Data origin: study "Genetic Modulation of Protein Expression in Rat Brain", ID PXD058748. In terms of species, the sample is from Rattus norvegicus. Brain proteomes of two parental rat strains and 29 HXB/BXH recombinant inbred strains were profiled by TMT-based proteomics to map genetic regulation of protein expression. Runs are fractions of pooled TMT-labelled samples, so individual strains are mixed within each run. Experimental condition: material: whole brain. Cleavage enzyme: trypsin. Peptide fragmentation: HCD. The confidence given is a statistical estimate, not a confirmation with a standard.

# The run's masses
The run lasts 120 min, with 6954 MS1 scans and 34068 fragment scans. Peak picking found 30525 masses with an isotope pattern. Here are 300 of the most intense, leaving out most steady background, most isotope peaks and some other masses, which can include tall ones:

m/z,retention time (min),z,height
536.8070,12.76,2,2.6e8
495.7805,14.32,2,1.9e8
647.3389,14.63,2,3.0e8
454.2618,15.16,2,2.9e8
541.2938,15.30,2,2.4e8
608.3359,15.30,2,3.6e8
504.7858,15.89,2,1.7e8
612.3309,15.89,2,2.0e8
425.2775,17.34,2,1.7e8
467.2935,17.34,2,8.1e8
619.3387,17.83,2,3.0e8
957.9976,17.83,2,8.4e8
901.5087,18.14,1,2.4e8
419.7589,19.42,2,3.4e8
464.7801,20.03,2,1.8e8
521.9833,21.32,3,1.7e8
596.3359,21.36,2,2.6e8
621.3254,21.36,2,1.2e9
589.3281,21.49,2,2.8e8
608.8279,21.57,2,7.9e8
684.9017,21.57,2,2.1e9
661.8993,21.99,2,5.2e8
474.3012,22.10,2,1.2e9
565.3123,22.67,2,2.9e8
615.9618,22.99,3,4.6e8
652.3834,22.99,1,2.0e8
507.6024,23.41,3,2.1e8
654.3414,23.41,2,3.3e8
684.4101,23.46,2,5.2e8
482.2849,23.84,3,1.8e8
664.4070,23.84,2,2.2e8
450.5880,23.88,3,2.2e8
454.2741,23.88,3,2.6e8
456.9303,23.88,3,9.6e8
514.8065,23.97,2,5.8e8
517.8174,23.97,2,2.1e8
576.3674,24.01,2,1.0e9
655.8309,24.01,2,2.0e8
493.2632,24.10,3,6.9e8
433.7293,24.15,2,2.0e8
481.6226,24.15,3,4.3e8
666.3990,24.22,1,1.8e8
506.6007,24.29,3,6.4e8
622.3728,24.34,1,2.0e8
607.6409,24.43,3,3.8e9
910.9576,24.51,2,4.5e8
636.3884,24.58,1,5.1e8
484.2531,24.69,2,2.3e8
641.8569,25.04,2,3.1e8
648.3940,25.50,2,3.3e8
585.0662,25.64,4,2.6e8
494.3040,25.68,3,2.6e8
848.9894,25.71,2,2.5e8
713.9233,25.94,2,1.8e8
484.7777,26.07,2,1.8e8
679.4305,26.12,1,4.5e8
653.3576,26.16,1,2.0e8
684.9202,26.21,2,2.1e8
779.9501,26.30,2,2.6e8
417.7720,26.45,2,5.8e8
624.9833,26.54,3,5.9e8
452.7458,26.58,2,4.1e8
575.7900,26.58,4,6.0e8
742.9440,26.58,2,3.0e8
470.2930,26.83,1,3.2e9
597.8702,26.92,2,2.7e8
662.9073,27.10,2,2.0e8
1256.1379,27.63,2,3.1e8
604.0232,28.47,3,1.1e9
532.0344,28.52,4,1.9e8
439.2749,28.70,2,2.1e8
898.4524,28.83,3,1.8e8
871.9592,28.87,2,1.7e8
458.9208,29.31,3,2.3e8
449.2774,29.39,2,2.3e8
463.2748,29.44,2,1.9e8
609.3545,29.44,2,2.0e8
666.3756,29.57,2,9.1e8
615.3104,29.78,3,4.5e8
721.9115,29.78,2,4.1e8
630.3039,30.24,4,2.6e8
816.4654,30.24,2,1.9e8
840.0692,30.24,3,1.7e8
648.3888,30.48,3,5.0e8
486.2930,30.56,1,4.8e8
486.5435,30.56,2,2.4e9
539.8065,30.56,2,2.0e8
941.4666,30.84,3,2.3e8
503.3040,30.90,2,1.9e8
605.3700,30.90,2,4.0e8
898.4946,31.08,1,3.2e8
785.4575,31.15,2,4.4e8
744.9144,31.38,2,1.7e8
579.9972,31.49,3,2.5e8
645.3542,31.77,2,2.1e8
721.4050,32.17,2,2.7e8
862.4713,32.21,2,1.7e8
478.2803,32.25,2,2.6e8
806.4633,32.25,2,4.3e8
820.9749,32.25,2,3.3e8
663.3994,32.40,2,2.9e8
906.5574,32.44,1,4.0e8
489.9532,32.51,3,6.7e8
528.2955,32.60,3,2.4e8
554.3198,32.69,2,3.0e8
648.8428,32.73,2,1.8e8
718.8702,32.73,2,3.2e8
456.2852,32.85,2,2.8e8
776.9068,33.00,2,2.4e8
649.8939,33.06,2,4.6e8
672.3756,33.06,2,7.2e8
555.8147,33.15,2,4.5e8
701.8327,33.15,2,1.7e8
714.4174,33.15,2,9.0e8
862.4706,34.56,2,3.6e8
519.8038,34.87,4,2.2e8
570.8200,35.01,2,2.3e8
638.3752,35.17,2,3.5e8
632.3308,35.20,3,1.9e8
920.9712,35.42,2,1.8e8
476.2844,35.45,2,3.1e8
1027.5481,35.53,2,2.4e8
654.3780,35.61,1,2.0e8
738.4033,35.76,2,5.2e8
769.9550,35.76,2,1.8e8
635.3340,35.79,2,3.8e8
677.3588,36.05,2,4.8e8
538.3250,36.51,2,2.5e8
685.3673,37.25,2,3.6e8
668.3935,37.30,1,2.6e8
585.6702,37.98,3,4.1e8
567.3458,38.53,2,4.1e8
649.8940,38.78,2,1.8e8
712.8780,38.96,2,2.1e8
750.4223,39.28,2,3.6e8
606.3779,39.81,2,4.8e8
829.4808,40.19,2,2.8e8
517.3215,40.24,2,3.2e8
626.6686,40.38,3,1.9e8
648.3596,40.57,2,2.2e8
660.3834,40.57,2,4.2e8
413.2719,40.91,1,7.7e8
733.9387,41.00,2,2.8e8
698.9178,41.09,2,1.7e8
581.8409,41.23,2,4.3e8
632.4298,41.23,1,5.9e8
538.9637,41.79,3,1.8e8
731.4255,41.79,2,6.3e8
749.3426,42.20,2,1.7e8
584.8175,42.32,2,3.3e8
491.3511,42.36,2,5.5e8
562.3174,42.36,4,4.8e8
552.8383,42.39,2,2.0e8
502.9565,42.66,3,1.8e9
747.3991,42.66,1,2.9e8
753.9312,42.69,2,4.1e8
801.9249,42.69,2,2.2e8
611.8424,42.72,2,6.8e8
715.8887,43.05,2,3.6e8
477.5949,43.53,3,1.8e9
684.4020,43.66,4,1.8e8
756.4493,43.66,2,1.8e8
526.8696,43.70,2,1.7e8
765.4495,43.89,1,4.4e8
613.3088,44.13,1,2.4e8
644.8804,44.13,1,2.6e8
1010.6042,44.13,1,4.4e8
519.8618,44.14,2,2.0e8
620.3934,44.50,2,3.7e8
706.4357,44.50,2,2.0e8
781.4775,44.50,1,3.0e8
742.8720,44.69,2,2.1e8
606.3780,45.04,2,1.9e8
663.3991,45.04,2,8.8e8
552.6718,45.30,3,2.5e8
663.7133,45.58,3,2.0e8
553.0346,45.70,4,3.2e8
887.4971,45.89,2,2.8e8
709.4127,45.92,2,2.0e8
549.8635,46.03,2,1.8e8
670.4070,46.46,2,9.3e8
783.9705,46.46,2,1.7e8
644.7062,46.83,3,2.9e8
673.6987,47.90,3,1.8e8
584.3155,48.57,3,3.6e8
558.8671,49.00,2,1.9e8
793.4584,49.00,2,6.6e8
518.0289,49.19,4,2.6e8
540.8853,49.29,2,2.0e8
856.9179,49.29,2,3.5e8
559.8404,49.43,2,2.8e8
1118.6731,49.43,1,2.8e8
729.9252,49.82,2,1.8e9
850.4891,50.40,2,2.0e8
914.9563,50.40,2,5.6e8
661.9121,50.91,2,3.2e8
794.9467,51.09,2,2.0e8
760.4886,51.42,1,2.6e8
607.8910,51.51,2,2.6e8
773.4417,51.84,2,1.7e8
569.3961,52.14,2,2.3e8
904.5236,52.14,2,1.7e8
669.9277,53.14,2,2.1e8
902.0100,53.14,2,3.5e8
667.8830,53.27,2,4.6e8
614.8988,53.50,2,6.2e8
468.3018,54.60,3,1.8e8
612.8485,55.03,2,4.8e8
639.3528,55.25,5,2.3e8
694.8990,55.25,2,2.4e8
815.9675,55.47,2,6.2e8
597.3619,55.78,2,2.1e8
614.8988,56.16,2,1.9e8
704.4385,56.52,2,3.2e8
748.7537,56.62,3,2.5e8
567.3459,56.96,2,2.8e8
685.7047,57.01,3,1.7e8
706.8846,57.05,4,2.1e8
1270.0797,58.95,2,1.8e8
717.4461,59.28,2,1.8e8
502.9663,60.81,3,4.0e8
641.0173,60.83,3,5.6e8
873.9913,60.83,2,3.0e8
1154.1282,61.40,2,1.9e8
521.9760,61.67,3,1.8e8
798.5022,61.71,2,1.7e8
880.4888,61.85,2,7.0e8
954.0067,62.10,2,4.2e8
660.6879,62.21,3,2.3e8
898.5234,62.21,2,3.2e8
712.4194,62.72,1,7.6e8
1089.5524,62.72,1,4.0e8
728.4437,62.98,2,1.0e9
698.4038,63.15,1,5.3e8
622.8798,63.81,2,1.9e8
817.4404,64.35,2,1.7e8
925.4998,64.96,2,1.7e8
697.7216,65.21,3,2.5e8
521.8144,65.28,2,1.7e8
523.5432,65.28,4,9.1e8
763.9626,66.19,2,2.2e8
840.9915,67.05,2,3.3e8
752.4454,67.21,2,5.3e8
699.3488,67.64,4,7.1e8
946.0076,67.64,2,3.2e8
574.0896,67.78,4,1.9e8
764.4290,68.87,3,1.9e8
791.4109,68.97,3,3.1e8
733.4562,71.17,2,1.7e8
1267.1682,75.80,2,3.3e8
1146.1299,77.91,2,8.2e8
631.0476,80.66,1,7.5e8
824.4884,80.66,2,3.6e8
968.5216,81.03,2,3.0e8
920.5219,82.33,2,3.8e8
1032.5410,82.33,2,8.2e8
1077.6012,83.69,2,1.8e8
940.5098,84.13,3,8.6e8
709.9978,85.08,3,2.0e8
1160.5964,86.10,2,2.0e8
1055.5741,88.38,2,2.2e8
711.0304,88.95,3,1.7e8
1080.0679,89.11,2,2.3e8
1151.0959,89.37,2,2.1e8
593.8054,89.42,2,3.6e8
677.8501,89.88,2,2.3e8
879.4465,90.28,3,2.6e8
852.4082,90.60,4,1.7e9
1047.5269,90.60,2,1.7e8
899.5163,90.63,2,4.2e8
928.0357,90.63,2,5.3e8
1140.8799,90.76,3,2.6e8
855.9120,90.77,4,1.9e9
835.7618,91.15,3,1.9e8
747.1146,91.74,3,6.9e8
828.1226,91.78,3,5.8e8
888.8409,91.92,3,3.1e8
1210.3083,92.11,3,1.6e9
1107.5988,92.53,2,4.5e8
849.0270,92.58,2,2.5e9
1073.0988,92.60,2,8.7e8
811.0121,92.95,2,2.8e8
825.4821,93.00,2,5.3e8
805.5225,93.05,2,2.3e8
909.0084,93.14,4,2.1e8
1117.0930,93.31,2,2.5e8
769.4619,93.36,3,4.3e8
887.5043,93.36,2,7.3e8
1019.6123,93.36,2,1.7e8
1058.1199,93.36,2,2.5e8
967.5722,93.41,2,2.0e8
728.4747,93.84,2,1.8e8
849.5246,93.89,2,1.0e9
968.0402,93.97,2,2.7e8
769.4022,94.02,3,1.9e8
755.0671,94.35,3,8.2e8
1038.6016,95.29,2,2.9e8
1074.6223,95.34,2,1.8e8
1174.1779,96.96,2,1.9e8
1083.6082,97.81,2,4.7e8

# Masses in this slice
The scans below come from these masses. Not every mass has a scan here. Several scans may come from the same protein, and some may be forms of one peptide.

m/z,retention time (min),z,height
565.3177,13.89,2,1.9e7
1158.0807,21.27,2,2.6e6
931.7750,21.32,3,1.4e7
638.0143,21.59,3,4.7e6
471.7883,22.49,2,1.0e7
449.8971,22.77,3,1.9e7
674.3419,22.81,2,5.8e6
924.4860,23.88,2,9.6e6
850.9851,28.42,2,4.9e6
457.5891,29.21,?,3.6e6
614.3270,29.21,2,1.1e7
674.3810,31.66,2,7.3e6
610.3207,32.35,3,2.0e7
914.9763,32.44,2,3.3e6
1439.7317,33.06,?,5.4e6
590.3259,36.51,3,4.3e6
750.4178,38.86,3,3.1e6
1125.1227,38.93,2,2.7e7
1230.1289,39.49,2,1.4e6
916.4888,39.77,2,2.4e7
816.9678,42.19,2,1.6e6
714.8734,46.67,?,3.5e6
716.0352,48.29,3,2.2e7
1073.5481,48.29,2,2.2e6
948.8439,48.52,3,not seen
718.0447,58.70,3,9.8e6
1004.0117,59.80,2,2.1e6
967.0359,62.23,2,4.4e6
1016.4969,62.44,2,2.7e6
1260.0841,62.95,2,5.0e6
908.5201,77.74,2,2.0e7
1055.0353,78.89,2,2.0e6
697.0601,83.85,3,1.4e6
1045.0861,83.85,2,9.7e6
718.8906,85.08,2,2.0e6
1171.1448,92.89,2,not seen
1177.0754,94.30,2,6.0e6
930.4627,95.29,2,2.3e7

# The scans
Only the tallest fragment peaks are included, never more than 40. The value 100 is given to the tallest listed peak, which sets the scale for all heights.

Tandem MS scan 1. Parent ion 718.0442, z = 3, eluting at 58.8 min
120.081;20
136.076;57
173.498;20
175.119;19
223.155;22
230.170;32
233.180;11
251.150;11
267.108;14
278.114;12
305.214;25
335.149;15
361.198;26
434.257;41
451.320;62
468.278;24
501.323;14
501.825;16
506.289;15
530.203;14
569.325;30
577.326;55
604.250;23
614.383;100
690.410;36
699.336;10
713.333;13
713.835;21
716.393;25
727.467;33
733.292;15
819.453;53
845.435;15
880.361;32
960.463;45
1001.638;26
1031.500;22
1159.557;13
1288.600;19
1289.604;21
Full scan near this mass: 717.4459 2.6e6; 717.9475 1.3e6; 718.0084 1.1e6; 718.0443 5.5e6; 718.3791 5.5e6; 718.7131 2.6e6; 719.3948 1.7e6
Peak labels:
- imm. F, 120.081
- imm. Y, 136.076
- int(HI-CO), 223.155
- int(HI), 251.150
- int(EH), 267.108
- whole tag, 305.214
- y1, 451.320
- b1, 468.278
- b2, 569.325
- y2, 614.383
- b9++, 713.333
- b9++ iso1, 713.835
- b3, 716.393
- y3, 727.467
- b4, 845.435
- b5, 960.463
- b6, 1031.500
- b7, 1159.557
- b8, 1288.600
- b8 iso1, 1289.604
Peptide matches:
* [TMTpro]-YTFEDAQEHIYK[TMTpro] (99%)
Protein: Regulator of G-protein signaling 7 (Rgs7, P49803) (or a close relative)

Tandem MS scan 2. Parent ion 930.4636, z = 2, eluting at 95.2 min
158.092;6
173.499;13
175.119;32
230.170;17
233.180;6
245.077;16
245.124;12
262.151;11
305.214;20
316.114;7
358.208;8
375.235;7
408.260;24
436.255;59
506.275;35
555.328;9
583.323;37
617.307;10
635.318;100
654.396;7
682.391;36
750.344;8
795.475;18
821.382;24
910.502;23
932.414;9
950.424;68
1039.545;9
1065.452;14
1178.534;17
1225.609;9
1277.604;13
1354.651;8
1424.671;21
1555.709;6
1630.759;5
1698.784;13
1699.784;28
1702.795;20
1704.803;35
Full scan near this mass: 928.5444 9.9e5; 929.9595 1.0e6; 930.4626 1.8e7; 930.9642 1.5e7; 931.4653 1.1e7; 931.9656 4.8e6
Peak labels:
- y1-NH3, 158.092
- y1, 175.119
- int(DE), 245.077
- y2-NH3, 245.124
- y2, 262.151
- whole tag, 305.214
- int(DEA), 316.114
- y3-NH3, 358.208
- y3, 375.235
- a1, 408.260
- b1, 436.255
- y4, 506.275
- a2, 555.328
- b2, 583.323
- y5-H2O, 617.307
- y5, 635.318
- a3, 654.396
- b3, 682.391
- y6, 750.344
- b4, 795.475
- y7, 821.382
- b5, 910.502
- y8-H2O, 932.414
- y8, 950.424
- b6, 1039.545
- y9, 1065.452
- y10, 1178.534
- b8, 1225.609
- y11, 1277.604
- b9, 1354.651
- y12, 1424.671
Peptide matches:
* [TMTpro]-MFVLDEADEMLSR (99%)
Protein: Eukaryotic initiation factor 4A-II (Eif4a2, Q5RKI1)

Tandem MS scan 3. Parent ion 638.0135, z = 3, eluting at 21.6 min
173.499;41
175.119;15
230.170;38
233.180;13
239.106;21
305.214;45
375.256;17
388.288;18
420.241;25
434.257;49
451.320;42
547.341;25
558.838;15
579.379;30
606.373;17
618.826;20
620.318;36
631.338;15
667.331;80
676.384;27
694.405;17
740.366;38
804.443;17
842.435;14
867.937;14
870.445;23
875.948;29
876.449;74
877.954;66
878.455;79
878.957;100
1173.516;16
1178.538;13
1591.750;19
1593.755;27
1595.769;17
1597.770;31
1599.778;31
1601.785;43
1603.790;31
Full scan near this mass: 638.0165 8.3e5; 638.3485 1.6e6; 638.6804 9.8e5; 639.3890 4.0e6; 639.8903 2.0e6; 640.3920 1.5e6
Peak labels:
- whole tag, 305.214
- b1, 434.257
- y1, 451.320
- b2, 547.341
- y2, 579.379
- y7++, 618.826
- b8++, 667.331
- b3, 676.384
- y3, 694.405
- b4, 804.443
Peptide matches:
* [TMTpro]-ELEQEREDQK[TMTpro] (99%)
Protein: Survival of motor neuron-related-splicing factor 30 (Smndc1, Q4QQU6)

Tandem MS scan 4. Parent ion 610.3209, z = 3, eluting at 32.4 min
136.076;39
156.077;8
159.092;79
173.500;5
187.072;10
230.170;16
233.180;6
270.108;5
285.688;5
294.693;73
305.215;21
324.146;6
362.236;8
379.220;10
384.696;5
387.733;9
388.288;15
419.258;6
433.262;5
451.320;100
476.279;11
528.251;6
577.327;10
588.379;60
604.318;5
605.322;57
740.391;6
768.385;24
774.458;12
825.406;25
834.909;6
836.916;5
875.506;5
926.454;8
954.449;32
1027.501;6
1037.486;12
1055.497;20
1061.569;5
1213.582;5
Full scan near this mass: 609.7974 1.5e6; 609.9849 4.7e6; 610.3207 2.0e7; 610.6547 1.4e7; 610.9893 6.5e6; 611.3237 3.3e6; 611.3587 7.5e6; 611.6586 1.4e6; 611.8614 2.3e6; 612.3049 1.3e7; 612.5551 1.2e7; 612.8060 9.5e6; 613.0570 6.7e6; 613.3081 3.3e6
Peak labels:
- imm. Y, 136.076
- imm. W, 159.092
- int(GE), 187.072
- y2++, 294.693
- whole tag, 305.215
- int(WH), 324.146
- b1, 362.236
- y3-NH3++, 379.220
- y3++, 387.733
- b2, 419.258
- y1, 451.320
- b3, 476.279
- a4, 577.327
- y2, 588.379
- prec-H2O+++, 604.318
- b4, 605.322
- a5, 740.391
- b5, 768.385
- y3, 774.458
- b6, 825.406
- y4, 875.506
- a7, 926.454
- b7, 954.449
- a8, 1027.501
- b8-H2O, 1037.486
- b8, 1055.497
- y6, 1061.569
Peptide matches:
* [TMTpro]-GGGEYGETWHK[TMTpro] (99%)
Protein: Prolyl endopeptidase (Prep, O70196)

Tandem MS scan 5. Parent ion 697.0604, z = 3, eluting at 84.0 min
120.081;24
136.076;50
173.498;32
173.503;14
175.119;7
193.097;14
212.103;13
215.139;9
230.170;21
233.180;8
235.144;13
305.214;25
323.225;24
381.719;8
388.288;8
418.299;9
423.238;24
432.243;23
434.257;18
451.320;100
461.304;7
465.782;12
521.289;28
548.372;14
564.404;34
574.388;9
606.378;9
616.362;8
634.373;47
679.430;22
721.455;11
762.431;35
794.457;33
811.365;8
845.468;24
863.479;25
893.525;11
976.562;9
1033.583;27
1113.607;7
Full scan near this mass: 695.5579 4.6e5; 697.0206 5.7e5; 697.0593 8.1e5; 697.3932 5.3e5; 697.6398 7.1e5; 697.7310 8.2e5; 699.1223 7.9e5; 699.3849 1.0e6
Peak labels:
- imm. Y, 136.076
- int(TL), 215.139
- whole tag, 305.214
- b1, 434.257
- y1, 451.320
- b2, 521.289
- y2, 564.404
- a3, 606.378
- b3-H2O, 616.362
- b3, 634.373
- y3, 679.430
- b4, 762.431
- y4, 794.457
- b5-H2O, 845.468
- b5, 863.479
- y5, 893.525
- b6, 976.562
- b7, 1033.583
- y7, 1113.607
Peptide matches:
* [TMTpro]-ESIQTLGYVDDLK[TMTpro] (99%)
Protein: Sushi domain containing 2 (Susd2, A0A0G2K0Q8)

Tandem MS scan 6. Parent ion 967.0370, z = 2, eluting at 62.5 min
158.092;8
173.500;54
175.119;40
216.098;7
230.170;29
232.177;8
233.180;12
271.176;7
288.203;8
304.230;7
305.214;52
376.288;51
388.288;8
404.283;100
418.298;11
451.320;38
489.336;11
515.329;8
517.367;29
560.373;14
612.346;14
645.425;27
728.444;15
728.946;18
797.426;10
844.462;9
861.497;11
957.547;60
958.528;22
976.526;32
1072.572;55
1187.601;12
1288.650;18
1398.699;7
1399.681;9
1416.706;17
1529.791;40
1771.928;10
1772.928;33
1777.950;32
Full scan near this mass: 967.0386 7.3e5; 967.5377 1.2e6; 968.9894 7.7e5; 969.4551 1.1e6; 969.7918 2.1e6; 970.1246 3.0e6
Peak labels:
- y1-NH3, 158.092
- y1, 175.119
- int(TN), 216.098
- y2-NH3, 271.176
- y2, 288.203
- whole tag, 305.214
- a1, 376.288
- b1, 404.283
- y4, 515.329
- b2, 517.367
- y5-NH3, 612.346
- b3, 645.425
- y7, 844.462
- b5, 861.497
- y8, 957.547
- prec-NH3++, 958.528
- b6, 976.526
- y9, 1072.572
- y10, 1187.601
- y11, 1288.650
- y12-H2O, 1398.699
- y12-NH3, 1399.681
- y12, 1416.706
- y13, 1529.791
Peptide matches:
* [TMTpro]-VLQTDDITNNQVLR (99%)
Protein: BEN domain containing 6 (Bend6, A0A0G2K369)

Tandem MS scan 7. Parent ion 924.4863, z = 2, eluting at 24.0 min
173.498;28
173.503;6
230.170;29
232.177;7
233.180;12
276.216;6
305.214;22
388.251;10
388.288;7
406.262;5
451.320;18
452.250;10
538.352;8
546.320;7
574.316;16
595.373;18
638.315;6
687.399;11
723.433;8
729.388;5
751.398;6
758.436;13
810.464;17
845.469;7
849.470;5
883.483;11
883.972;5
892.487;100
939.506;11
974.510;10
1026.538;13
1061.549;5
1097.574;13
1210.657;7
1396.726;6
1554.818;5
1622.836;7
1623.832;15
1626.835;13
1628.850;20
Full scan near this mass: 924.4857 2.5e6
Peak labels:
- whole tag, 305.214
- y1, 451.320
- b1, 452.250
- y2, 538.352
- b3-CH4SO, 574.316
- y3, 595.373
- b3, 638.315
- b4-CH4SO, 687.399
- y4, 723.433
- b4, 751.398
- b5-CH4SO, 758.436
- y5, 810.464
- b6-CH4SO, 845.469
- prec-CH4SO++, 892.487
- y6, 939.506
- b7-CH4SO, 974.510
- y7, 1026.538
- b8-CH4SO, 1061.549
- y8, 1097.574
- y9, 1210.657
- y11, 1396.726
Peptide matches:
* [TMTpro]-M[Oxidation]GELASESQGSK[TMTpro] (99%)
Protein: BAR/IMD domain-containing adapter protein 2 (Baiap2, Q6GMN2)

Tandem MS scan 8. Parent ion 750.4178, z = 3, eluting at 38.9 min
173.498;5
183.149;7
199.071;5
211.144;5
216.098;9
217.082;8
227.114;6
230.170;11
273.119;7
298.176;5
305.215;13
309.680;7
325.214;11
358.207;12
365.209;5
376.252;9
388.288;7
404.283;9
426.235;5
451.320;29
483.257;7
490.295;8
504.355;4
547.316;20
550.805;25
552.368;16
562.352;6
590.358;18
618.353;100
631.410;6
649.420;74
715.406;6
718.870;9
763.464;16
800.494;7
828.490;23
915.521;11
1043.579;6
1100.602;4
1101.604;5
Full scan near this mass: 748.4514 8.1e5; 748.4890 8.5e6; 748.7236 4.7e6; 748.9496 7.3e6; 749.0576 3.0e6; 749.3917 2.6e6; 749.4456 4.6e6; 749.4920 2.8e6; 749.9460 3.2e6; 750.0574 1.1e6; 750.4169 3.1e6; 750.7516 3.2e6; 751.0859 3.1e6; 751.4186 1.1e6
Peak labels:
- int(PI-CO), 183.149
- int(DT-H2O), 199.071
- int(PI), 211.144
- int(SQ), 216.098
- int(DT), 217.082
- int(SQG), 273.119
- int(PIS), 298.176
- whole tag, 305.215
- y3++, 325.214
- b1, 376.252
- int(PISQ), 426.235
- y1, 451.320
- int(PISQG), 483.257
- b2, 490.295
- b3, 547.316
- y2, 552.368
- a4, 590.358
- b4, 618.353
- y3-H2O, 631.410
- y3, 649.420
- b5, 715.406
- y4, 763.464
- a6, 800.494
- b6, 828.490
- b7, 915.521
- b8, 1043.579
- b9, 1100.602
- b9 iso1, 1101.604
Peptide matches:
* [TMTpro]-ANGAPISQGVDTANPTK[TMTpro] (99%)
Protein: Ig lambda-2 chain C region (P20767)

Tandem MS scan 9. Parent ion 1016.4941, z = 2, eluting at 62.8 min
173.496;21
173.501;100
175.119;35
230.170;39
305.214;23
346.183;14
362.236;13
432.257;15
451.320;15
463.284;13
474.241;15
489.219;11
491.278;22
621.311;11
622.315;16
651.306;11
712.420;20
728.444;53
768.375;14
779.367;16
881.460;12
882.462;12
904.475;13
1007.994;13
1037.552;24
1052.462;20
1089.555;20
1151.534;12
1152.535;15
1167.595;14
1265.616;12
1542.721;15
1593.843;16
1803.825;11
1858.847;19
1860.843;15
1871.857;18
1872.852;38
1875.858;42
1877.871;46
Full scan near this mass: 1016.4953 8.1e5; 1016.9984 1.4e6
Peak labels:
- y1, 175.119
- whole tag, 305.214
- y3, 346.183
- b1, 362.236
- a2, 463.284
- y4, 474.241
- b2, 491.278
- y5, 621.311
- b3, 651.306
- y6, 768.375
- b4, 779.367
- y7, 881.460
- y7 iso1, 882.462
- y9, 1037.552
- b7, 1052.462
- b8, 1151.534
- b8 iso1, 1152.535
Peptide matches:
* [TMTpro]-GEC[Carbamidomethyl]QSEGVLFFQGNR (99%)
Protein: Hemopexin (Hpx, P20059)

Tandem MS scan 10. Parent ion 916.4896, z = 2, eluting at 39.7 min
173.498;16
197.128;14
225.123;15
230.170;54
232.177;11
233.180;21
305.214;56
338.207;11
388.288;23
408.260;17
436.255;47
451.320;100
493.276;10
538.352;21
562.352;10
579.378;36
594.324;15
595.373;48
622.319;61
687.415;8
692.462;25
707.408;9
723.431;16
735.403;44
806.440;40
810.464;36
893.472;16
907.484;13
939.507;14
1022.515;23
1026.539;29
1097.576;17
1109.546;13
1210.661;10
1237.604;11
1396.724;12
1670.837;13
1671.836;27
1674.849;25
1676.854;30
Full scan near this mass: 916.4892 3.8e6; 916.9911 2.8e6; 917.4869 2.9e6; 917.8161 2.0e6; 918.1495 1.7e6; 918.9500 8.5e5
Relative to scan 7, the neutral mass is about 15.99 Da lighter. Shared peaks include scan 7's y3, y4, y5, y6, y7, y8, y9 and y11. Shifted by that mass: scan 7's b1 to 436.255, b3 to 622.319, b4 to 735.403.
Peak labels:
- whole tag, 305.214
- a1, 408.260
- b1, 436.255
- y1, 451.320
- b2, 493.276
- y2, 538.352
- a3, 594.324
- y3, 595.373
- b3, 622.319
- a4, 707.408
- y4, 723.431
- b4, 735.403
- b5, 806.440
- y5, 810.464
- b6, 893.472
- prec-H2O++, 907.484
- y6, 939.507
- b7, 1022.515
- y7, 1026.539
- y8, 1097.576
- b8, 1109.546
- y9, 1210.661
- b9, 1237.604
- y11, 1396.724
Peptide matches:
* [TMTpro]-MGELASESQGSK[TMTpro] (99%)
Protein: BAR/IMD domain-containing adapter protein 2 (Baiap2, Q6GMN2)

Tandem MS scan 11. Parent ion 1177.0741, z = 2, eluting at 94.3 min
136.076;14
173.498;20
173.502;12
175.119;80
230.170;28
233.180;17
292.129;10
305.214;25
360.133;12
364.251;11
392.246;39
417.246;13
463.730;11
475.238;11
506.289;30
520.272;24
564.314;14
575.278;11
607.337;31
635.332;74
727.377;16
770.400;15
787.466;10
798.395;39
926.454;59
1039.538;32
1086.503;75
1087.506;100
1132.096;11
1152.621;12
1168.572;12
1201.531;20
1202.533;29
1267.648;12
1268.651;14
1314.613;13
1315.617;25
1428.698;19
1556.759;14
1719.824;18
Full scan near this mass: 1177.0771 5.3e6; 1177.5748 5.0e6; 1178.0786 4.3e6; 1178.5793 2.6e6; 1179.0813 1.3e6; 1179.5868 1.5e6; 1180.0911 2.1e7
Peak labels:
- imm. Y, 136.076
- y1, 175.119
- int(YQ), 292.129
- whole tag, 305.214
- int(C[Carbamidomethyl]AQ), 360.133
- a1, 364.251
- b1, 392.246
- y3, 417.246
- b2, 506.289
- y4, 564.314
- a3, 607.337
- b3, 635.332
- y5, 727.377
- a4, 770.400
- b4, 798.395
- b5, 926.454
- b6, 1039.538
- y8, 1086.503
- y8 iso1, 1087.506
- b7, 1152.621
- prec-NH3++, 1168.572
- y9, 1201.531
- y9 iso1, 1202.533
- b8, 1267.648
- b8 iso1, 1268.651
- y10, 1314.613
Peptide matches:
* [TMTpro]-SNEYQLIDC[Carbamidomethyl]AQYFLER (99%)
Protein: Guanine nucleotide-binding protein G(olf) subunit alpha (Gnal, P38406)

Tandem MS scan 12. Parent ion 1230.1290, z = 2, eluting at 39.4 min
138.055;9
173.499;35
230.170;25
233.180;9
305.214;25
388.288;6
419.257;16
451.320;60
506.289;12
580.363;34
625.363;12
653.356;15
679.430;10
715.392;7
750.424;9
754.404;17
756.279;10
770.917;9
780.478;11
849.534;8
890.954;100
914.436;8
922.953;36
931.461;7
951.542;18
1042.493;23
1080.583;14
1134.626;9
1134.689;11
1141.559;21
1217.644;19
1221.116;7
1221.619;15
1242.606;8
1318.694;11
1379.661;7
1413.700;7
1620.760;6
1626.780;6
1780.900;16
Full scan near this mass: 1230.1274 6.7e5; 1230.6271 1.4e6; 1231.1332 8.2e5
Peak labels:
- whole tag, 305.214
- b1, 419.257
- y1, 451.320
- b2, 506.289
- y2, 580.363
- a3, 625.363
- b3, 653.356
- y3, 679.430
- b4, 754.404
- y4, 780.478
- b5, 914.436
- y6, 951.542
- b6, 1042.493
- y7, 1080.583
- b7, 1141.559
- y8, 1217.644
- prec-H2O++, 1221.116
- prec-NH3++, 1221.619
- b8, 1242.606
- y9, 1318.694
- b9, 1379.661
Peptide matches:
* [TMTpro]-NSFTC[Carbamidomethyl]QVTHEGNTVEK[TMTpro] (99%)
Protein: Ig lambda-2 chain C region (P20767)

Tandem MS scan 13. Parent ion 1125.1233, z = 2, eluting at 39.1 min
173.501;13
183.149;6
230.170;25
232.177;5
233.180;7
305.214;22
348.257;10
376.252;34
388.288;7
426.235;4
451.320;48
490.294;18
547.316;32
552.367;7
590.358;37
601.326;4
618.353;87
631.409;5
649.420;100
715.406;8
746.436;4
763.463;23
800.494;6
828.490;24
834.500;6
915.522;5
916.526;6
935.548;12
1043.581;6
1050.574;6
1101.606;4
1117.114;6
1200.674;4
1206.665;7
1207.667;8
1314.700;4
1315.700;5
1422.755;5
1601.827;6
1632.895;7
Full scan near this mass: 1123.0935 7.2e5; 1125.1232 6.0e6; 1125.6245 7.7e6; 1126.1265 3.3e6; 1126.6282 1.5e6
Same neutral mass as scan 8, in a different charge state and at about the same time. Recurring here: scan 8's b5, b6, b7, b8, y1, y2, y3 and y4.
Peak labels:
- whole tag, 305.214
- a1, 348.257
- b1, 376.252
- int(PISQ), 426.235
- y1, 451.320
- b2, 490.294
- b3, 547.316
- y2, 552.367
- a4, 590.358
- b4-NH3, 601.326
- b4, 618.353
- y3-H2O, 631.409
- y3, 649.420
- b5, 715.406
- y4-NH3, 746.436
- y4, 763.463
- a6, 800.494
- b6, 828.490
- y5, 834.500
- b7, 915.522
- b7 iso1, 916.526
- y6, 935.548
- b8, 1043.581
- y7, 1050.574
- y9, 1206.665
- y9 iso1, 1207.667
- b11, 1314.700
- b11 iso1, 1315.700
Peptide matches:
* [TMTpro]-ANGAPISQGVDTANPTK[TMTpro] (99%)
Protein: Ig lambda-2 chain C region (P20767)

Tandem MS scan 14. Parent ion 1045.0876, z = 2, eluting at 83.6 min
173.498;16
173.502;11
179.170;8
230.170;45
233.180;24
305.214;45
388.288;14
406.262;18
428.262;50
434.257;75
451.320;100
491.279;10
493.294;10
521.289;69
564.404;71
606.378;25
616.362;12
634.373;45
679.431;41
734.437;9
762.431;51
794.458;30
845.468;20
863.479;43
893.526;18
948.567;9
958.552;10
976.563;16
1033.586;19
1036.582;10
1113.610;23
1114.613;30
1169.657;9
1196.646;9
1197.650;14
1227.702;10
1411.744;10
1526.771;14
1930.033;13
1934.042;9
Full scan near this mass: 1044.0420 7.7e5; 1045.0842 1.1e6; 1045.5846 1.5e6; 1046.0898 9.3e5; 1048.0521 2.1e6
The same neutral mass as scan 5, at another charge and at about the same time. Shared peaks include that scan's b6, b7, y1, y2, y3, y4, y5 and y7.
Peak labels:
- whole tag, 305.214
- a1, 406.262
- b1, 434.257
- y1, 451.320
- a2, 493.294
- b2, 521.289
- y2, 564.404
- a3, 606.378
- b3-H2O, 616.362
- b3, 634.373
- y3, 679.431
- a4, 734.437
- b4, 762.431
- y4, 794.458
- b5-H2O, 845.468
- b5, 863.479
- y5, 893.526
- a6, 948.567
- b6-H2O, 958.552
- b6, 976.563
- b7, 1033.586
- prec-NH3++, 1036.582
- y7, 1113.610
- y7 iso1, 1114.613
- b8, 1196.646
Peptide matches:
* [TMTpro]-ESIQTLGYVDDLK[TMTpro] (99%)
Protein: Sushi domain containing 2 (Susd2, A0A0G2K0Q8)

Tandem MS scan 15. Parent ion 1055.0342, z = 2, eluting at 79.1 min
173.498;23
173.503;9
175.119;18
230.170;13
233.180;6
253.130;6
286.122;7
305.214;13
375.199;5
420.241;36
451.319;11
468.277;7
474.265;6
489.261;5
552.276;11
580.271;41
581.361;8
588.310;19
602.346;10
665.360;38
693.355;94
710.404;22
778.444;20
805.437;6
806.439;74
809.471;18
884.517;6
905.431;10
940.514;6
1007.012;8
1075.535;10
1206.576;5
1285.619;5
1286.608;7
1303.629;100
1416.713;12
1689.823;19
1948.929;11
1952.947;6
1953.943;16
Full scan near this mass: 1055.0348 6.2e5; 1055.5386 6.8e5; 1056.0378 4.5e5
Peak labels:
- y1, 175.119
- int(PMG), 286.122
- whole tag, 305.214
- y3, 375.199
- b1, 420.241
- y4, 474.265
- a2, 552.276
- b2, 580.271
- y5, 588.310
- a3, 665.360
- b3, 693.355
- a4, 778.444
- b4, 806.439
- y8, 905.431
- y10, 1075.535
- y11, 1206.576
- y12-H2O, 1285.619
- y12-NH3, 1286.608
- y12, 1303.629
- y13, 1416.713
- y15, 1689.823
Peptide matches:
* [TMTpro]-DC[Carbamidomethyl]LIPMGITSENVAER (99%)
Protein: 3-ketoacyl-CoA thiolase A, peroxisomal (Acaa1a, P21775) (or a close relative)

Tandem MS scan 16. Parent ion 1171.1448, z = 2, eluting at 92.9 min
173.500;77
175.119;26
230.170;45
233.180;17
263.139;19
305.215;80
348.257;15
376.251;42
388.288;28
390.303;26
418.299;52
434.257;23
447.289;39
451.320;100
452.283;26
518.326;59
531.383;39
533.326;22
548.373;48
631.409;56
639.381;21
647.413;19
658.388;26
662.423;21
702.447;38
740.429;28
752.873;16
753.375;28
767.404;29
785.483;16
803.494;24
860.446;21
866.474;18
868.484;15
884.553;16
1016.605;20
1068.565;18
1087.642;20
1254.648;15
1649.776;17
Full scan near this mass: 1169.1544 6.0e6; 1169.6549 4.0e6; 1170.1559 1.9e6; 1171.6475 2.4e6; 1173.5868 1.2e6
Peak labels:
- whole tag, 305.215
- a1, 348.257
- b1, 376.251
- b2, 447.289
- y1, 451.320
- b3, 518.326
- b4, 631.409
- y3, 639.381
- b5, 702.447
- y4, 740.429
- b6-H2O, 785.483
- b6, 803.494
- y5, 868.484
- b7-H2O, 884.553
- b8, 1016.605
- y7, 1068.565
- b9, 1087.642
- y8, 1254.648
Peptide matches:
* [TMTpro]-AAALATVNAWAEQTGMK[TMTpro] (99%)
Protein: Cytoskeleton-associated protein 5 (Ckap5, A0A8I6ALB1)

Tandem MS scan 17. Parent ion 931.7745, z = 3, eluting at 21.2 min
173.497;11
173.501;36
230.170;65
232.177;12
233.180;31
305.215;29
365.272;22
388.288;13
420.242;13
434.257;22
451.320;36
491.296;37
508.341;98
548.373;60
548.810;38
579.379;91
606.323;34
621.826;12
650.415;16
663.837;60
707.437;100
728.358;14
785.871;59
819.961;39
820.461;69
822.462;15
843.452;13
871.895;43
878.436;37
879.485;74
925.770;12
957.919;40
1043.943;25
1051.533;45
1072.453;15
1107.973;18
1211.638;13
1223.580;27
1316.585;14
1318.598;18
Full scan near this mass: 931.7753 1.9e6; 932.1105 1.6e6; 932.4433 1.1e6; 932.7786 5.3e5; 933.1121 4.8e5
Peak labels:
- whole tag, 305.215
- b1, 434.257
- y1, 451.320
- b3++, 491.296
- y2, 508.341
- b4++, 548.810
- y3, 579.379
- b5++, 606.323
- y4, 650.415
- b6++, 663.837
- y5, 707.437
- b7++, 728.358
- b8++, 785.871
- y6, 822.462
- b10++, 871.895
- y7, 879.485
- prec-H2O+++, 925.770
- b12++, 957.919
- b14++, 1043.943
- y9, 1051.533
- b15++, 1072.453
- b16++, 1107.973
- b5, 1211.638
- y11, 1223.580
Peptide matches:
* [TMTpro]-EK[TMTpro]DDDDEDGDGDGDGAAGK[TMTpro] (99%)
Protein: Methionine aminopeptidase 2 (Metap2, P38062)

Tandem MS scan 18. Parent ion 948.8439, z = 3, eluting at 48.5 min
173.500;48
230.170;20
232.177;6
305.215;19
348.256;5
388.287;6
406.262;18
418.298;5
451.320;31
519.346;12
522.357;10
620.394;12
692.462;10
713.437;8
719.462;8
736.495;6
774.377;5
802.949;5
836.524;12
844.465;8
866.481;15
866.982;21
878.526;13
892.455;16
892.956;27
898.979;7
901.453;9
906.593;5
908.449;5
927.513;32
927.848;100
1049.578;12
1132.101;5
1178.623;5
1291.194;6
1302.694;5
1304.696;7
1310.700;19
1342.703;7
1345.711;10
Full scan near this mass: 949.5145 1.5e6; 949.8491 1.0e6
Peak labels:
- whole tag, 305.215
- b1, 406.262
- y1, 451.320
- b2, 519.346
- y2, 522.357
- b3, 620.394
- y4, 692.462
- b4, 719.462
- prec-CH4SO+++, 927.513
- prec-CH4SO+++ iso1, 927.848
- b7, 1049.578
- b8, 1178.623
Peptide matches:
* [TMTpro]-TITVSQDEGVRPSTTM[Oxidation]EGLAK[TMTpro] (90%)
Protein: 3-ketoacyl-CoA thiolase A, peroxisomal (Acaa1a, P21775) (or a close relative)

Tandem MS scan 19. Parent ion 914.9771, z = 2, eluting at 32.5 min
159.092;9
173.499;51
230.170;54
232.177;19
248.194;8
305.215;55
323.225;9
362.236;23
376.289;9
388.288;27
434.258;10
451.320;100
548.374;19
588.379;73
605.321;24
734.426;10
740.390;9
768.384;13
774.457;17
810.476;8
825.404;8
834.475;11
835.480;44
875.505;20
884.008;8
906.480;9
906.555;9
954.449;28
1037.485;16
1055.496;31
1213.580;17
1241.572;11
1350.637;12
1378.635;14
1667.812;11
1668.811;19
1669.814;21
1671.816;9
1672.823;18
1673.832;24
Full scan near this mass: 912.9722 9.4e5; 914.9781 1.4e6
Same neutral mass as scan 4, at another charge and at about the same time. The peaks in common include that scan's b5, b6, b7, b8, y1, y2, y3 and y4.
Peak labels:
- imm. W, 159.092
- whole tag, 305.215
- b1, 362.236
- y1, 451.320
- y2, 588.379
- b4, 605.321
- a5, 740.390
- b5, 768.384
- y3, 774.457
- b6, 825.404
- y4, 875.505
- b7, 954.449
- b8-H2O, 1037.485
- b8, 1055.496
- a9, 1213.580
- b9, 1241.572
- a10, 1350.637
- b10, 1378.635
Peptide matches:
* [TMTpro]-GGGEYGETWHK[TMTpro] (99%)
Protein: Prolyl endopeptidase (Prep, O70196)

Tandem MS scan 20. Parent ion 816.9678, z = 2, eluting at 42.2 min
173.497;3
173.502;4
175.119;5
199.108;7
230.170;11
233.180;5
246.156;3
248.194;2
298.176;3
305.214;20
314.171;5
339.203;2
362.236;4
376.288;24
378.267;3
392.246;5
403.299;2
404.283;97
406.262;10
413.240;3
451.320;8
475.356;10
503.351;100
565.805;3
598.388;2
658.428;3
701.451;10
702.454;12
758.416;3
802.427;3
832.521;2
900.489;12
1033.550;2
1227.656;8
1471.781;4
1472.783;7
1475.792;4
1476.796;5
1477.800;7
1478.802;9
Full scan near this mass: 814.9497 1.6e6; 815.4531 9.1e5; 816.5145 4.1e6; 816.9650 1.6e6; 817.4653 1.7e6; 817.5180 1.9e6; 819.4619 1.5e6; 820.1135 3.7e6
Peak labels:
- y1, 175.119
- y2, 246.156
- whole tag, 305.214
- a1, 378.267
- b1, 406.262
- y8, 900.489
Peptide matches:
* [TMTpro]-TLVDSTQPLQAR (90%)
Protein: Deoxyhypusine hydroxylase (Dohh, Q5PPJ4)

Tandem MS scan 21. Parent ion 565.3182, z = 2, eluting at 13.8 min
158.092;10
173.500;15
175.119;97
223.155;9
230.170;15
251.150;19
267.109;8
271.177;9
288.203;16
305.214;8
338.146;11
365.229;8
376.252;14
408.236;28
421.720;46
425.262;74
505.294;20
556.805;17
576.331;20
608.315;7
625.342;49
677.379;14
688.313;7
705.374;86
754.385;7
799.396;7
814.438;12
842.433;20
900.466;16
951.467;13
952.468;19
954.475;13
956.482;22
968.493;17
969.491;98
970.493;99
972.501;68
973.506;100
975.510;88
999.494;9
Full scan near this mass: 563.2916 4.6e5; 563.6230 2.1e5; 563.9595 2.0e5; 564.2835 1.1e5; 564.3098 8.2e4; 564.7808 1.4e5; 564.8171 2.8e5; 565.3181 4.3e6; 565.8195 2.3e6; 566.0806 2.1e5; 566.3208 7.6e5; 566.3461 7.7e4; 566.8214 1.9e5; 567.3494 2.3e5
Peak labels:
- y1-NH3, 158.092
- y1, 175.119
- int(HL-CO), 223.155
- int(HL), 251.150
- int(EH), 267.109
- y2-NH3, 271.177
- y2, 288.203
- whole tag, 305.214
- int(AEH), 338.146
- b1, 376.252
- y3-NH3, 408.236
- b5++, 421.720
- y3, 425.262
- b2, 505.294
- prec-NH3++, 556.805
- b3, 576.331
- y5-NH3, 608.315
- y5, 625.342
- a4, 677.379
- b4, 705.374
- y6, 754.385
- a5, 814.438
- b5, 842.433
Peptide matches:
* [TMTpro]-AEAEHLR (99%)
Protein: Homer protein homolog 3 (Homer3, Q9Z2X5)

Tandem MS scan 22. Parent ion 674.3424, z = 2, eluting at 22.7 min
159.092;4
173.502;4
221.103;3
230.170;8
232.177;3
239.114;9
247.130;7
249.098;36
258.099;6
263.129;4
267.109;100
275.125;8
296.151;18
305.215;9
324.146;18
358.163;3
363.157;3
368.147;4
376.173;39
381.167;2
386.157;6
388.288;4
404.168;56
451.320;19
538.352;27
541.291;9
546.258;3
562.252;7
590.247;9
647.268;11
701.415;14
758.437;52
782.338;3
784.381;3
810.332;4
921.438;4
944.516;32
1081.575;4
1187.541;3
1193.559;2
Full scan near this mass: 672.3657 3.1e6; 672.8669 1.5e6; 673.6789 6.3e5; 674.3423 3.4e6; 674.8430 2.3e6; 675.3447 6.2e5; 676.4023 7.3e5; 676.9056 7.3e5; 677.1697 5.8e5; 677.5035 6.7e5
Peak labels:
- imm. W, 159.092
- a2, 239.114
- int(HH-CO), 247.130
- b2-H2O, 249.098
- b2, 267.109
- int(HH), 275.125
- int(HW-CO), 296.151
- whole tag, 305.215
- int(HW), 324.146
- a3, 376.173
- int(HWG), 381.167
- b3-H2O, 386.157
- b3, 404.168
- y1, 451.320
- y2, 538.352
- y6++, 541.291
- a4, 562.252
- b4, 590.247
- b5, 647.268
- y3, 701.415
- y4, 758.437
- a6, 782.338
- b6, 810.332
- y5, 944.516
- y6, 1081.575
Peptide matches:
* [Acetyl]-SHHWGYSK[TMTpro] (99%)
Protein: Carbonic anhydrase 2 (Ca2, P27139)

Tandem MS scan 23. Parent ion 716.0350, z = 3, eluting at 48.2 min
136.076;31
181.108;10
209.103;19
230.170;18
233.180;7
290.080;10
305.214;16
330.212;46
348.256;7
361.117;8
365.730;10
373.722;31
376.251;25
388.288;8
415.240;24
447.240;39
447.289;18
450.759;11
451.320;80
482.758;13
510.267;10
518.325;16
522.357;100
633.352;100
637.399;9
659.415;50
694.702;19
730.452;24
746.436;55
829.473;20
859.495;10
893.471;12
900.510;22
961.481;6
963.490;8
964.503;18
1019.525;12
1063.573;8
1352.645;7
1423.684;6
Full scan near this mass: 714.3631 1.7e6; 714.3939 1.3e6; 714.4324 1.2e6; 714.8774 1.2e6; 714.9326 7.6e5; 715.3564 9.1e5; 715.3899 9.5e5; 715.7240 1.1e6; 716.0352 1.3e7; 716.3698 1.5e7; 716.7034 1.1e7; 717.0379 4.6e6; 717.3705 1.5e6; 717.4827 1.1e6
Peak labels:
- imm. Y, 136.076
- int(AH-CO), 181.108
- int(AH), 209.103
- int(C[Carbamidomethyl]E), 290.080
- whole tag, 305.214
- y3++, 330.212
- a1, 348.256
- int(C[Carbamidomethyl]EA), 361.117
- y4++, 365.730
- b1, 376.251
- b2, 447.289
- y1, 451.320
- y6++, 510.267
- b3, 518.325
- y2, 522.357
- b4, 633.352
- y3, 659.415
- prec-CH4SO+++, 694.702
- y4, 730.452
- b5, 746.436
- b6-CH4SO, 829.473
- y5, 859.495
- b6, 893.471
- b7-CH4SO, 900.510
- b7, 964.503
- y6, 1019.525
- b8-CH4SO, 1063.573
- b10-CH4SO, 1352.645
- b11-CH4SO, 1423.684
Peptide matches:
* [TMTpro]-AAADLM[Oxidation]AYC[Carbamidomethyl]EAHAK[TMTpro] (99%)
Protein: Guanine nucleotide-binding protein subunit gamma (A0A9X9ZA26)

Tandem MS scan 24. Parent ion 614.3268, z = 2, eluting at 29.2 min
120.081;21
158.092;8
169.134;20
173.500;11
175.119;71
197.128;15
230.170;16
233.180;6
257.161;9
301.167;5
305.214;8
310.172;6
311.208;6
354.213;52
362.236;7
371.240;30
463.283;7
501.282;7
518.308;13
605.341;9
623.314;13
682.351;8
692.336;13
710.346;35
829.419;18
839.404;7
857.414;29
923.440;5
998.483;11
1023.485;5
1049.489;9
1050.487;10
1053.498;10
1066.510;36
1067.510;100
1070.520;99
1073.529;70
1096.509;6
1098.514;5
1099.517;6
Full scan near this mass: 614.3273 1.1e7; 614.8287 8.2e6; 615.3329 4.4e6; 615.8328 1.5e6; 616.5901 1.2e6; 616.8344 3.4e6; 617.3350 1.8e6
Peak labels:
- imm. F, 120.081
- y1-NH3, 158.092
- int(PV-CO), 169.134
- y1, 175.119
- int(PV), 197.128
- y2-NH3, 257.161
- whole tag, 305.214
- y3-NH3, 354.213
- b1, 362.236
- y3, 371.240
- b2, 463.283
- y4-NH3, 501.282
- y4, 518.308
- y5, 605.341
- b3, 623.314
- a4, 682.351
- b4-H2O, 692.336
- b4, 710.346
- a5, 829.419
- b5-H2O, 839.404
- b5, 857.414
Peptide matches:
* [TMTpro]-GTC[Carbamidomethyl]SFPVR (99%)
Protein: Numb-like protein (Numbl, A1L1I3)

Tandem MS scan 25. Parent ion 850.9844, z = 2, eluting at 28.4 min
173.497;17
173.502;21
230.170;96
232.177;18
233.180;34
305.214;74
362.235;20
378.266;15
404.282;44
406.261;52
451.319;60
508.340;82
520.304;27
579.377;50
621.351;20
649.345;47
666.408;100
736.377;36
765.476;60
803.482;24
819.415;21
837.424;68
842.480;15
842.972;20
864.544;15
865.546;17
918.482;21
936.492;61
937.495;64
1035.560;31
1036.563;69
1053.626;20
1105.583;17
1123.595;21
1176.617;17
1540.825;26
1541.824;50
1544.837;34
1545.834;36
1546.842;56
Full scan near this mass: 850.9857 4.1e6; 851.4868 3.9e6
Peak labels:
- whole tag, 305.214
- a1, 378.266
- b1, 406.261
- y1, 451.319
- y2, 508.340
- b2, 520.304
- y3, 579.377
- a3, 621.351
- b3, 649.345
- y4, 666.408
- b4, 736.377
- y5, 765.476
- b5-H2O, 819.415
- b5, 837.424
- y6, 864.544
- b6-H2O, 918.482
- b6, 936.492
- b6 iso1, 937.495
- b7, 1035.560
Peptide matches:
* [TMTpro]-TNESTVVSAGK[TMTpro] (99%)
Protein: EH domain binding protein 1 (Ehbp1, F1LVX2)

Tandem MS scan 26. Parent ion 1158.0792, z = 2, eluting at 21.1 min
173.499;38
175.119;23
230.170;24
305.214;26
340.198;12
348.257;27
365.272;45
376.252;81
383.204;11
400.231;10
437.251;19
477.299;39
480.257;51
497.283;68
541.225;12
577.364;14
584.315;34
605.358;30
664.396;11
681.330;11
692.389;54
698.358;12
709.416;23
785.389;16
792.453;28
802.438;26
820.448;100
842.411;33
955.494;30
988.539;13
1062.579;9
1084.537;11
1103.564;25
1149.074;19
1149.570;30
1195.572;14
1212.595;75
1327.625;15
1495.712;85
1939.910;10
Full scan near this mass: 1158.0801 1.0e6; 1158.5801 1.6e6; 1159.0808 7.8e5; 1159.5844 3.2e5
Peak labels:
- y1, 175.119
- whole tag, 305.214
- a1, 348.257
- b1, 376.252
- y3-NH3, 383.204
- y3, 400.231
- b2, 477.299
- y4-NH3, 480.257
- y4, 497.283
- int(PADQE), 541.225
- a3, 577.364
- y5, 584.315
- b3, 605.358
- a4, 664.396
- y6-NH3, 681.330
- b4, 692.389
- y6, 698.358
- y7, 785.389
- a5, 792.453
- b5-H2O, 802.438
- b5, 820.448
- y8, 842.411
- y9, 955.494
- b7, 988.539
- y10, 1084.537
- b8, 1103.564
- prec-H2O++, 1149.074
- prec-NH3++, 1149.570
- y11-NH3, 1195.572
- y11, 1212.595
- y12, 1327.625
- y14, 1495.712
- y18, 1939.910
Peptide matches:
* [TMTpro]-ATQSQPADQELGSNSPPQR (99%)
Protein: Dipeptidyl peptidase like 10 (Dpp10, A0ABK0L8T6)

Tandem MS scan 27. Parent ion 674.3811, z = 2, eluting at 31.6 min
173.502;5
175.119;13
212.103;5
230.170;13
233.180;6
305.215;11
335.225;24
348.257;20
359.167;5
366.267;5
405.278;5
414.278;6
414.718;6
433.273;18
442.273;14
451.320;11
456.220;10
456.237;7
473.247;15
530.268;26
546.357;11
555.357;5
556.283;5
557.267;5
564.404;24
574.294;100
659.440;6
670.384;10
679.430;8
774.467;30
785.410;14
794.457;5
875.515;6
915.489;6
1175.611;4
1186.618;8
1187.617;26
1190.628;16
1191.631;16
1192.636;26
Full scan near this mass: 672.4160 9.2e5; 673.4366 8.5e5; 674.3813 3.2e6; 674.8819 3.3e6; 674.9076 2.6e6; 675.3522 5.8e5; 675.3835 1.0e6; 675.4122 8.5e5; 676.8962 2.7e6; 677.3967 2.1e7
Peak labels:
- y1, 175.119
- int(PN), 212.103
- whole tag, 305.215
- y3-NH3, 359.167
- a1, 405.278
- b1, 433.273
- y4-NH3, 456.220
- y4, 473.247
- b2, 546.357
- y5-H2O, 556.283
- y5-NH3, 557.267
- y5, 574.294
- b3, 659.440
- b4, 774.467
- b5, 875.515
- y8, 915.489
Peptide matches:
* [TMTpro]-QLLDTPNSR (99%)
Protein: Metabotropic glutamate receptor 7 (Grm7, P35400)

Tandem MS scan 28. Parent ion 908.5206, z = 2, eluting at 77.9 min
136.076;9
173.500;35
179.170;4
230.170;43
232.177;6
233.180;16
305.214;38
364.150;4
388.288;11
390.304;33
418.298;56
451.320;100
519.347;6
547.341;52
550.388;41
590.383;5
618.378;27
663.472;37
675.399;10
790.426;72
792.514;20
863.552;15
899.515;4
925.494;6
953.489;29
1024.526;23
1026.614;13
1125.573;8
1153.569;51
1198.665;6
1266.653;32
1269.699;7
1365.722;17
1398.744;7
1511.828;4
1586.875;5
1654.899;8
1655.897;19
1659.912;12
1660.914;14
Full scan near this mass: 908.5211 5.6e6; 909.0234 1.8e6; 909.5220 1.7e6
Peak labels:
- imm. Y, 136.076
- whole tag, 305.214
- int(YAE), 364.150
- a1, 390.304
- b1, 418.298
- y1, 451.320
- a2, 519.347
- b2, 547.341
- y2, 550.388
- a3, 590.383
- b3, 618.378
- y3, 663.472
- b4, 675.399
- b5, 790.426
- y4, 792.514
- y5, 863.552
- prec-H2O++, 899.515
- a6, 925.494
- b6, 953.489
- b7, 1024.526
- y6, 1026.614
- a8, 1125.573
- b8, 1153.569
- y8, 1198.665
- b9, 1266.653
- y9, 1269.699
- b10, 1365.722
- y10, 1398.744
Peptide matches:
* [TMTpro]-LEAGDYAELVK[TMTpro] (99%)
Protein: Cytoskeleton-associated protein 5 (Ckap5, A0A8I6ALB1)

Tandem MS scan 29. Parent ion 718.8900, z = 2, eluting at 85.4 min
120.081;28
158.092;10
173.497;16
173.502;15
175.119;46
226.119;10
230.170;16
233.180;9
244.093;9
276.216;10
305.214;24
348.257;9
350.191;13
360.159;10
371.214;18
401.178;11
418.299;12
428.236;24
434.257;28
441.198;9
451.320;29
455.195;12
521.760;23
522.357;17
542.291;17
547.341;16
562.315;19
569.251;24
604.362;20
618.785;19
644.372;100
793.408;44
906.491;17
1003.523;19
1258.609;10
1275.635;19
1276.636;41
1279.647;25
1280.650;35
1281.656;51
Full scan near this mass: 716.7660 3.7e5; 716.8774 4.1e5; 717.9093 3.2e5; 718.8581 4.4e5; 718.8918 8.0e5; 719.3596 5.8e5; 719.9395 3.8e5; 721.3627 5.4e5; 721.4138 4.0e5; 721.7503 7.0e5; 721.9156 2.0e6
Peak labels:
- y1-NH3, 158.092
- y1, 175.119
- whole tag, 305.214
- int(IMD), 360.159
- y3-NH3, 401.178
- b1, 434.257
- b2, 547.341
- y5, 644.372
- b4, 793.408
- b5, 906.491
- y8, 1003.523
Peptide matches:
* [TMTpro]-EIMDILNER (99%)
Protein: WASH complex subunit 4 (Washc4, A0ABK0LHS6)

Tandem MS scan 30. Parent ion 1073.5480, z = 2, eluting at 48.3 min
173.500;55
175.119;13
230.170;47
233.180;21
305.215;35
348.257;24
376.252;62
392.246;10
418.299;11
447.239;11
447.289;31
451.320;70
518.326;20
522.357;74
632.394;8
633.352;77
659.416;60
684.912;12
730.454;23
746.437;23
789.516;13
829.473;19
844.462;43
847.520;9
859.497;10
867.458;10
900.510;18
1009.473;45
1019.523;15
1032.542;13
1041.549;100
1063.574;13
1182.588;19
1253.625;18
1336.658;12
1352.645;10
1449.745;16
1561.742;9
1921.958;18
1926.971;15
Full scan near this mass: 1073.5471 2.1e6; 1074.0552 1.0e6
The same neutral mass as scan 23, in a different charge state and at about the same time. The peaks in common include scan 23's b4, b5, y1, y2, y3, y4, y5 and y6.
Peak labels:
- whole tag, 305.215
- a1, 348.257
- b1, 376.252
- b2, 447.289
- y1, 451.320
- b3, 518.326
- y2, 522.357
- b4, 633.352
- y3, 659.416
- y4, 730.454
- b5, 746.437
- b6-CH4SO, 829.473
- y5, 859.497
- b7-CH4SO, 900.510
- y6, 1019.523
- prec-CH4SO++, 1041.549
- b8-CH4SO, 1063.574
- y7, 1182.588
- y8, 1253.625
- y9-CH4SO, 1336.658
- b10-CH4SO, 1352.645
- y10-CH4SO, 1449.745
Peptide matches:
* [TMTpro]-AAADLM[Oxidation]AYC[Carbamidomethyl]EAHAK[TMTpro] (99%)
Protein: Guanine nucleotide-binding protein subunit gamma (A0A9X9ZA26)

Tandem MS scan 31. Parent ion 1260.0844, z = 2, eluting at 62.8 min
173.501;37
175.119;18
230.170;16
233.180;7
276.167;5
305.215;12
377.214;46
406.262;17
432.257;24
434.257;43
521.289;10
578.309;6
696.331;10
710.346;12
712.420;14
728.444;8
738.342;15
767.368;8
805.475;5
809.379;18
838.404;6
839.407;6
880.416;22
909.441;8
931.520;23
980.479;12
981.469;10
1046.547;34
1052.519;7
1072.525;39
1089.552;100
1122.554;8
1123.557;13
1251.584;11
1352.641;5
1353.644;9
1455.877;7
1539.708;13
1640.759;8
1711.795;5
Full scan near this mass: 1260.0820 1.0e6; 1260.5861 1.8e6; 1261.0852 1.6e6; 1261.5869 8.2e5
Peak labels:
- y1, 175.119
- y2, 276.167
- whole tag, 305.215
- y3, 377.214
- a1, 406.262
- b1, 434.257
- b2, 521.289
- b3, 578.309
- y6, 696.331
- a4, 710.346
- b4, 738.342
- y7, 767.368
- b5, 809.379
- y8, 838.404
- y8 iso1, 839.407
- b6, 880.416
- y9, 909.441
- y10, 980.479
- b7, 981.469
- y12, 1122.554
- y14, 1352.641
- y14 iso1, 1353.644
Peptide matches:
* [TMTpro]-ESGC[Carbamidomethyl]AATGETEAAAAAAFGDTTR (99%)
Protein: Family with sequence similarity 177, member A1 (Fam177a1, A0ABK0LN17)

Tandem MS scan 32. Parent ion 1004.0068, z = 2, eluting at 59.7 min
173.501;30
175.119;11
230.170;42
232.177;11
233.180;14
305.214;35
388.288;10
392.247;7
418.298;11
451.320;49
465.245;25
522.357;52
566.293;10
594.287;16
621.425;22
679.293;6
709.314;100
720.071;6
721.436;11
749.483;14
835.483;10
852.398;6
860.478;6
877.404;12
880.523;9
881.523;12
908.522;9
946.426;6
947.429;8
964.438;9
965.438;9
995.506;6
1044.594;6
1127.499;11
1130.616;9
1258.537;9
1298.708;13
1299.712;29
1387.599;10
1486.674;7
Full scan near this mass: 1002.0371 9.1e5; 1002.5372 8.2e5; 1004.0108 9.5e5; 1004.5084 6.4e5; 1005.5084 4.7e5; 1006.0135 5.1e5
Peak labels:
- whole tag, 305.214
- y1, 451.320
- b1, 465.245
- y2, 522.357
- a2, 566.293
- b2, 594.287
- y3, 621.425
- b3, 709.314
- y4, 749.483
- b5, 877.404
- y5, 880.523
- b6-H2O, 946.426
- b6, 964.438
- b6 iso1, 965.438
- prec-NH3++, 995.506
- b7, 1127.499
- y7, 1130.616
- b8, 1258.537
- y9, 1298.708
Peptide matches:
* [TMTpro]-C[Carbamidomethyl]EDPASYMQVAK[TMTpro] (99%)
Protein: Proton-coupled zinc antiporter SLC30A1 (Slc30a1, Q62720)

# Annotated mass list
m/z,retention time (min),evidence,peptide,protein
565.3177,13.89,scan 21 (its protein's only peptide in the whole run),[TMTpro]-AEAEHLR,Homer3 (rests on one peptide)
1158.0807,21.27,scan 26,[TMTpro]-ATQSQPADQELGSNSPPQR,Dpp10
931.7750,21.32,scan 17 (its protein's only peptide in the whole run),[TMTpro]-EK[TMTpro]DDDDEDGDGDGDGAAGK[TMTpro],Metap2 (rests on one peptide)
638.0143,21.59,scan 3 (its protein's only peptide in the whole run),[TMTpro]-ELEQEREDQK[TMTpro],Smndc1 (rests on one peptide)
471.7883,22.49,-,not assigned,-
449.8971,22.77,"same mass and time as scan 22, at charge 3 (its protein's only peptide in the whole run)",[Acetyl]-SHHWGYSK[TMTpro],Ca2 (rests on one peptide)
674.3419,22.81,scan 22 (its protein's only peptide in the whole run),[Acetyl]-SHHWGYSK[TMTpro],Ca2 (rests on one peptide)
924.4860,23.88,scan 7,[TMTpro]-M[Oxidation]GELASESQGSK[TMTpro],Baiap2
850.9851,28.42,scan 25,[TMTpro]-TNESTVVSAGK[TMTpro],Ehbp1
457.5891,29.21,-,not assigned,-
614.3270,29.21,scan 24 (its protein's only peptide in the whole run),[TMTpro]-GTC[Carbamidomethyl]SFPVR,Numbl (rests on one peptide)
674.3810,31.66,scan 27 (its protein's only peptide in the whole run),[TMTpro]-QLLDTPNSR,Grm7 (rests on one peptide)
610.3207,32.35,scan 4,[TMTpro]-GGGEYGETWHK[TMTpro],Prep
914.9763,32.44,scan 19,[TMTpro]-GGGEYGETWHK[TMTpro],Prep
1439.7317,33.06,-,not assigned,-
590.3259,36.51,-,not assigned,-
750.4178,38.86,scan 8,[TMTpro]-ANGAPISQGVDTANPTK[TMTpro],Ig lambda-2 chain C region (P20767)
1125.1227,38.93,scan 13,[TMTpro]-ANGAPISQGVDTANPTK[TMTpro],Ig lambda-2 chain C region (P20767)
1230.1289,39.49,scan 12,[TMTpro]-NSFTC[Carbamidomethyl]QVTHEGNTVEK[TMTpro],Ig lambda-2 chain C region (P20767)
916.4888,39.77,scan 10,[TMTpro]-MGELASESQGSK[TMTpro],Baiap2
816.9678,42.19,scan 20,[TMTpro]-TLVDSTQPLQAR,Dohh
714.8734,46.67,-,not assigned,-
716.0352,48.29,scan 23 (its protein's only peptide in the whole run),[TMTpro]-AAADLM[Oxidation]AYC[Carbamidomethyl]EAHAK[TMTpro],Guanine nucleotide-binding protein subunit gamma (A0A9X9ZA26) (rests on one peptide)
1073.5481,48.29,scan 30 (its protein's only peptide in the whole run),[TMTpro]-AAADLM[Oxidation]AYC[Carbamidomethyl]EAHAK[TMTpro],Guanine nucleotide-binding protein subunit gamma (A0A9X9ZA26) (rests on one peptide)
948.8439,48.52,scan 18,[TMTpro]-TITVSQDEGVRPSTTM[Oxidation]EGLAK[TMTpro],Acaa1a (or a close relative)
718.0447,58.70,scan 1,[TMTpro]-YTFEDAQEHIYK[TMTpro],Rgs7 (or a close relative)
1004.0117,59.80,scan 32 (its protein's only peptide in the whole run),[TMTpro]-C[Carbamidomethyl]EDPASYMQVAK[TMTpro],Slc30a1 (rests on one peptide)
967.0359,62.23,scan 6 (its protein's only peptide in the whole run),[TMTpro]-VLQTDDITNNQVLR,Bend6 (rests on one peptide)
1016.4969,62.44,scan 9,[TMTpro]-GEC[Carbamidomethyl]QSEGVLFFQGNR,Hpx
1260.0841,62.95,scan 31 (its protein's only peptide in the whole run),[TMTpro]-ESGC[Carbamidomethyl]AATGETEAAAAAAFGDTTR,Fam177a1 (rests on one peptide)
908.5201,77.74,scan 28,[TMTpro]-LEAGDYAELVK[TMTpro],Ckap5
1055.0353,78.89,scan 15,[TMTpro]-DC[Carbamidomethyl]LIPMGITSENVAER,Acaa1a (or a close relative)
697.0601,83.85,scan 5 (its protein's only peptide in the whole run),[TMTpro]-ESIQTLGYVDDLK[TMTpro],Susd2 (rests on one peptide)
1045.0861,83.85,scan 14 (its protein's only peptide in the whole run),[TMTpro]-ESIQTLGYVDDLK[TMTpro],Susd2 (rests on one peptide)
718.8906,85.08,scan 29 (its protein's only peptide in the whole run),[TMTpro]-EIMDILNER,Washc4 (rests on one peptide)
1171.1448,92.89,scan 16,[TMTpro]-AAALATVNAWAEQTGMK[TMTpro],Ckap5
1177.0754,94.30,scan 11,[TMTpro]-SNEYQLIDC[Carbamidomethyl]AQYFLER,Gnal
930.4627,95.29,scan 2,[TMTpro]-MFVLDEADEMLSR,Eif4a2

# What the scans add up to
- Scans 8, 12 and 13: 2 peptides of Ig lambda-2 chain C region (P20767). These scans cover residues 43-59 and 81-96 of its 104 residues.
- Scans 15 and 18: 2 peptides of 3-ketoacyl-CoA thiolase A, peroxisomal (Acaa1a, P21775). These scans cover residues 186-201 and 249-269 of its 434 residues. Each could also come from a close relative.
- Scans 16 and 28: 2 peptides of Cytoskeleton-associated protein 5 (Ckap5, A0A8I6ALB1). These scans cover residues 312-322 and 959-975 of its 2040 residues.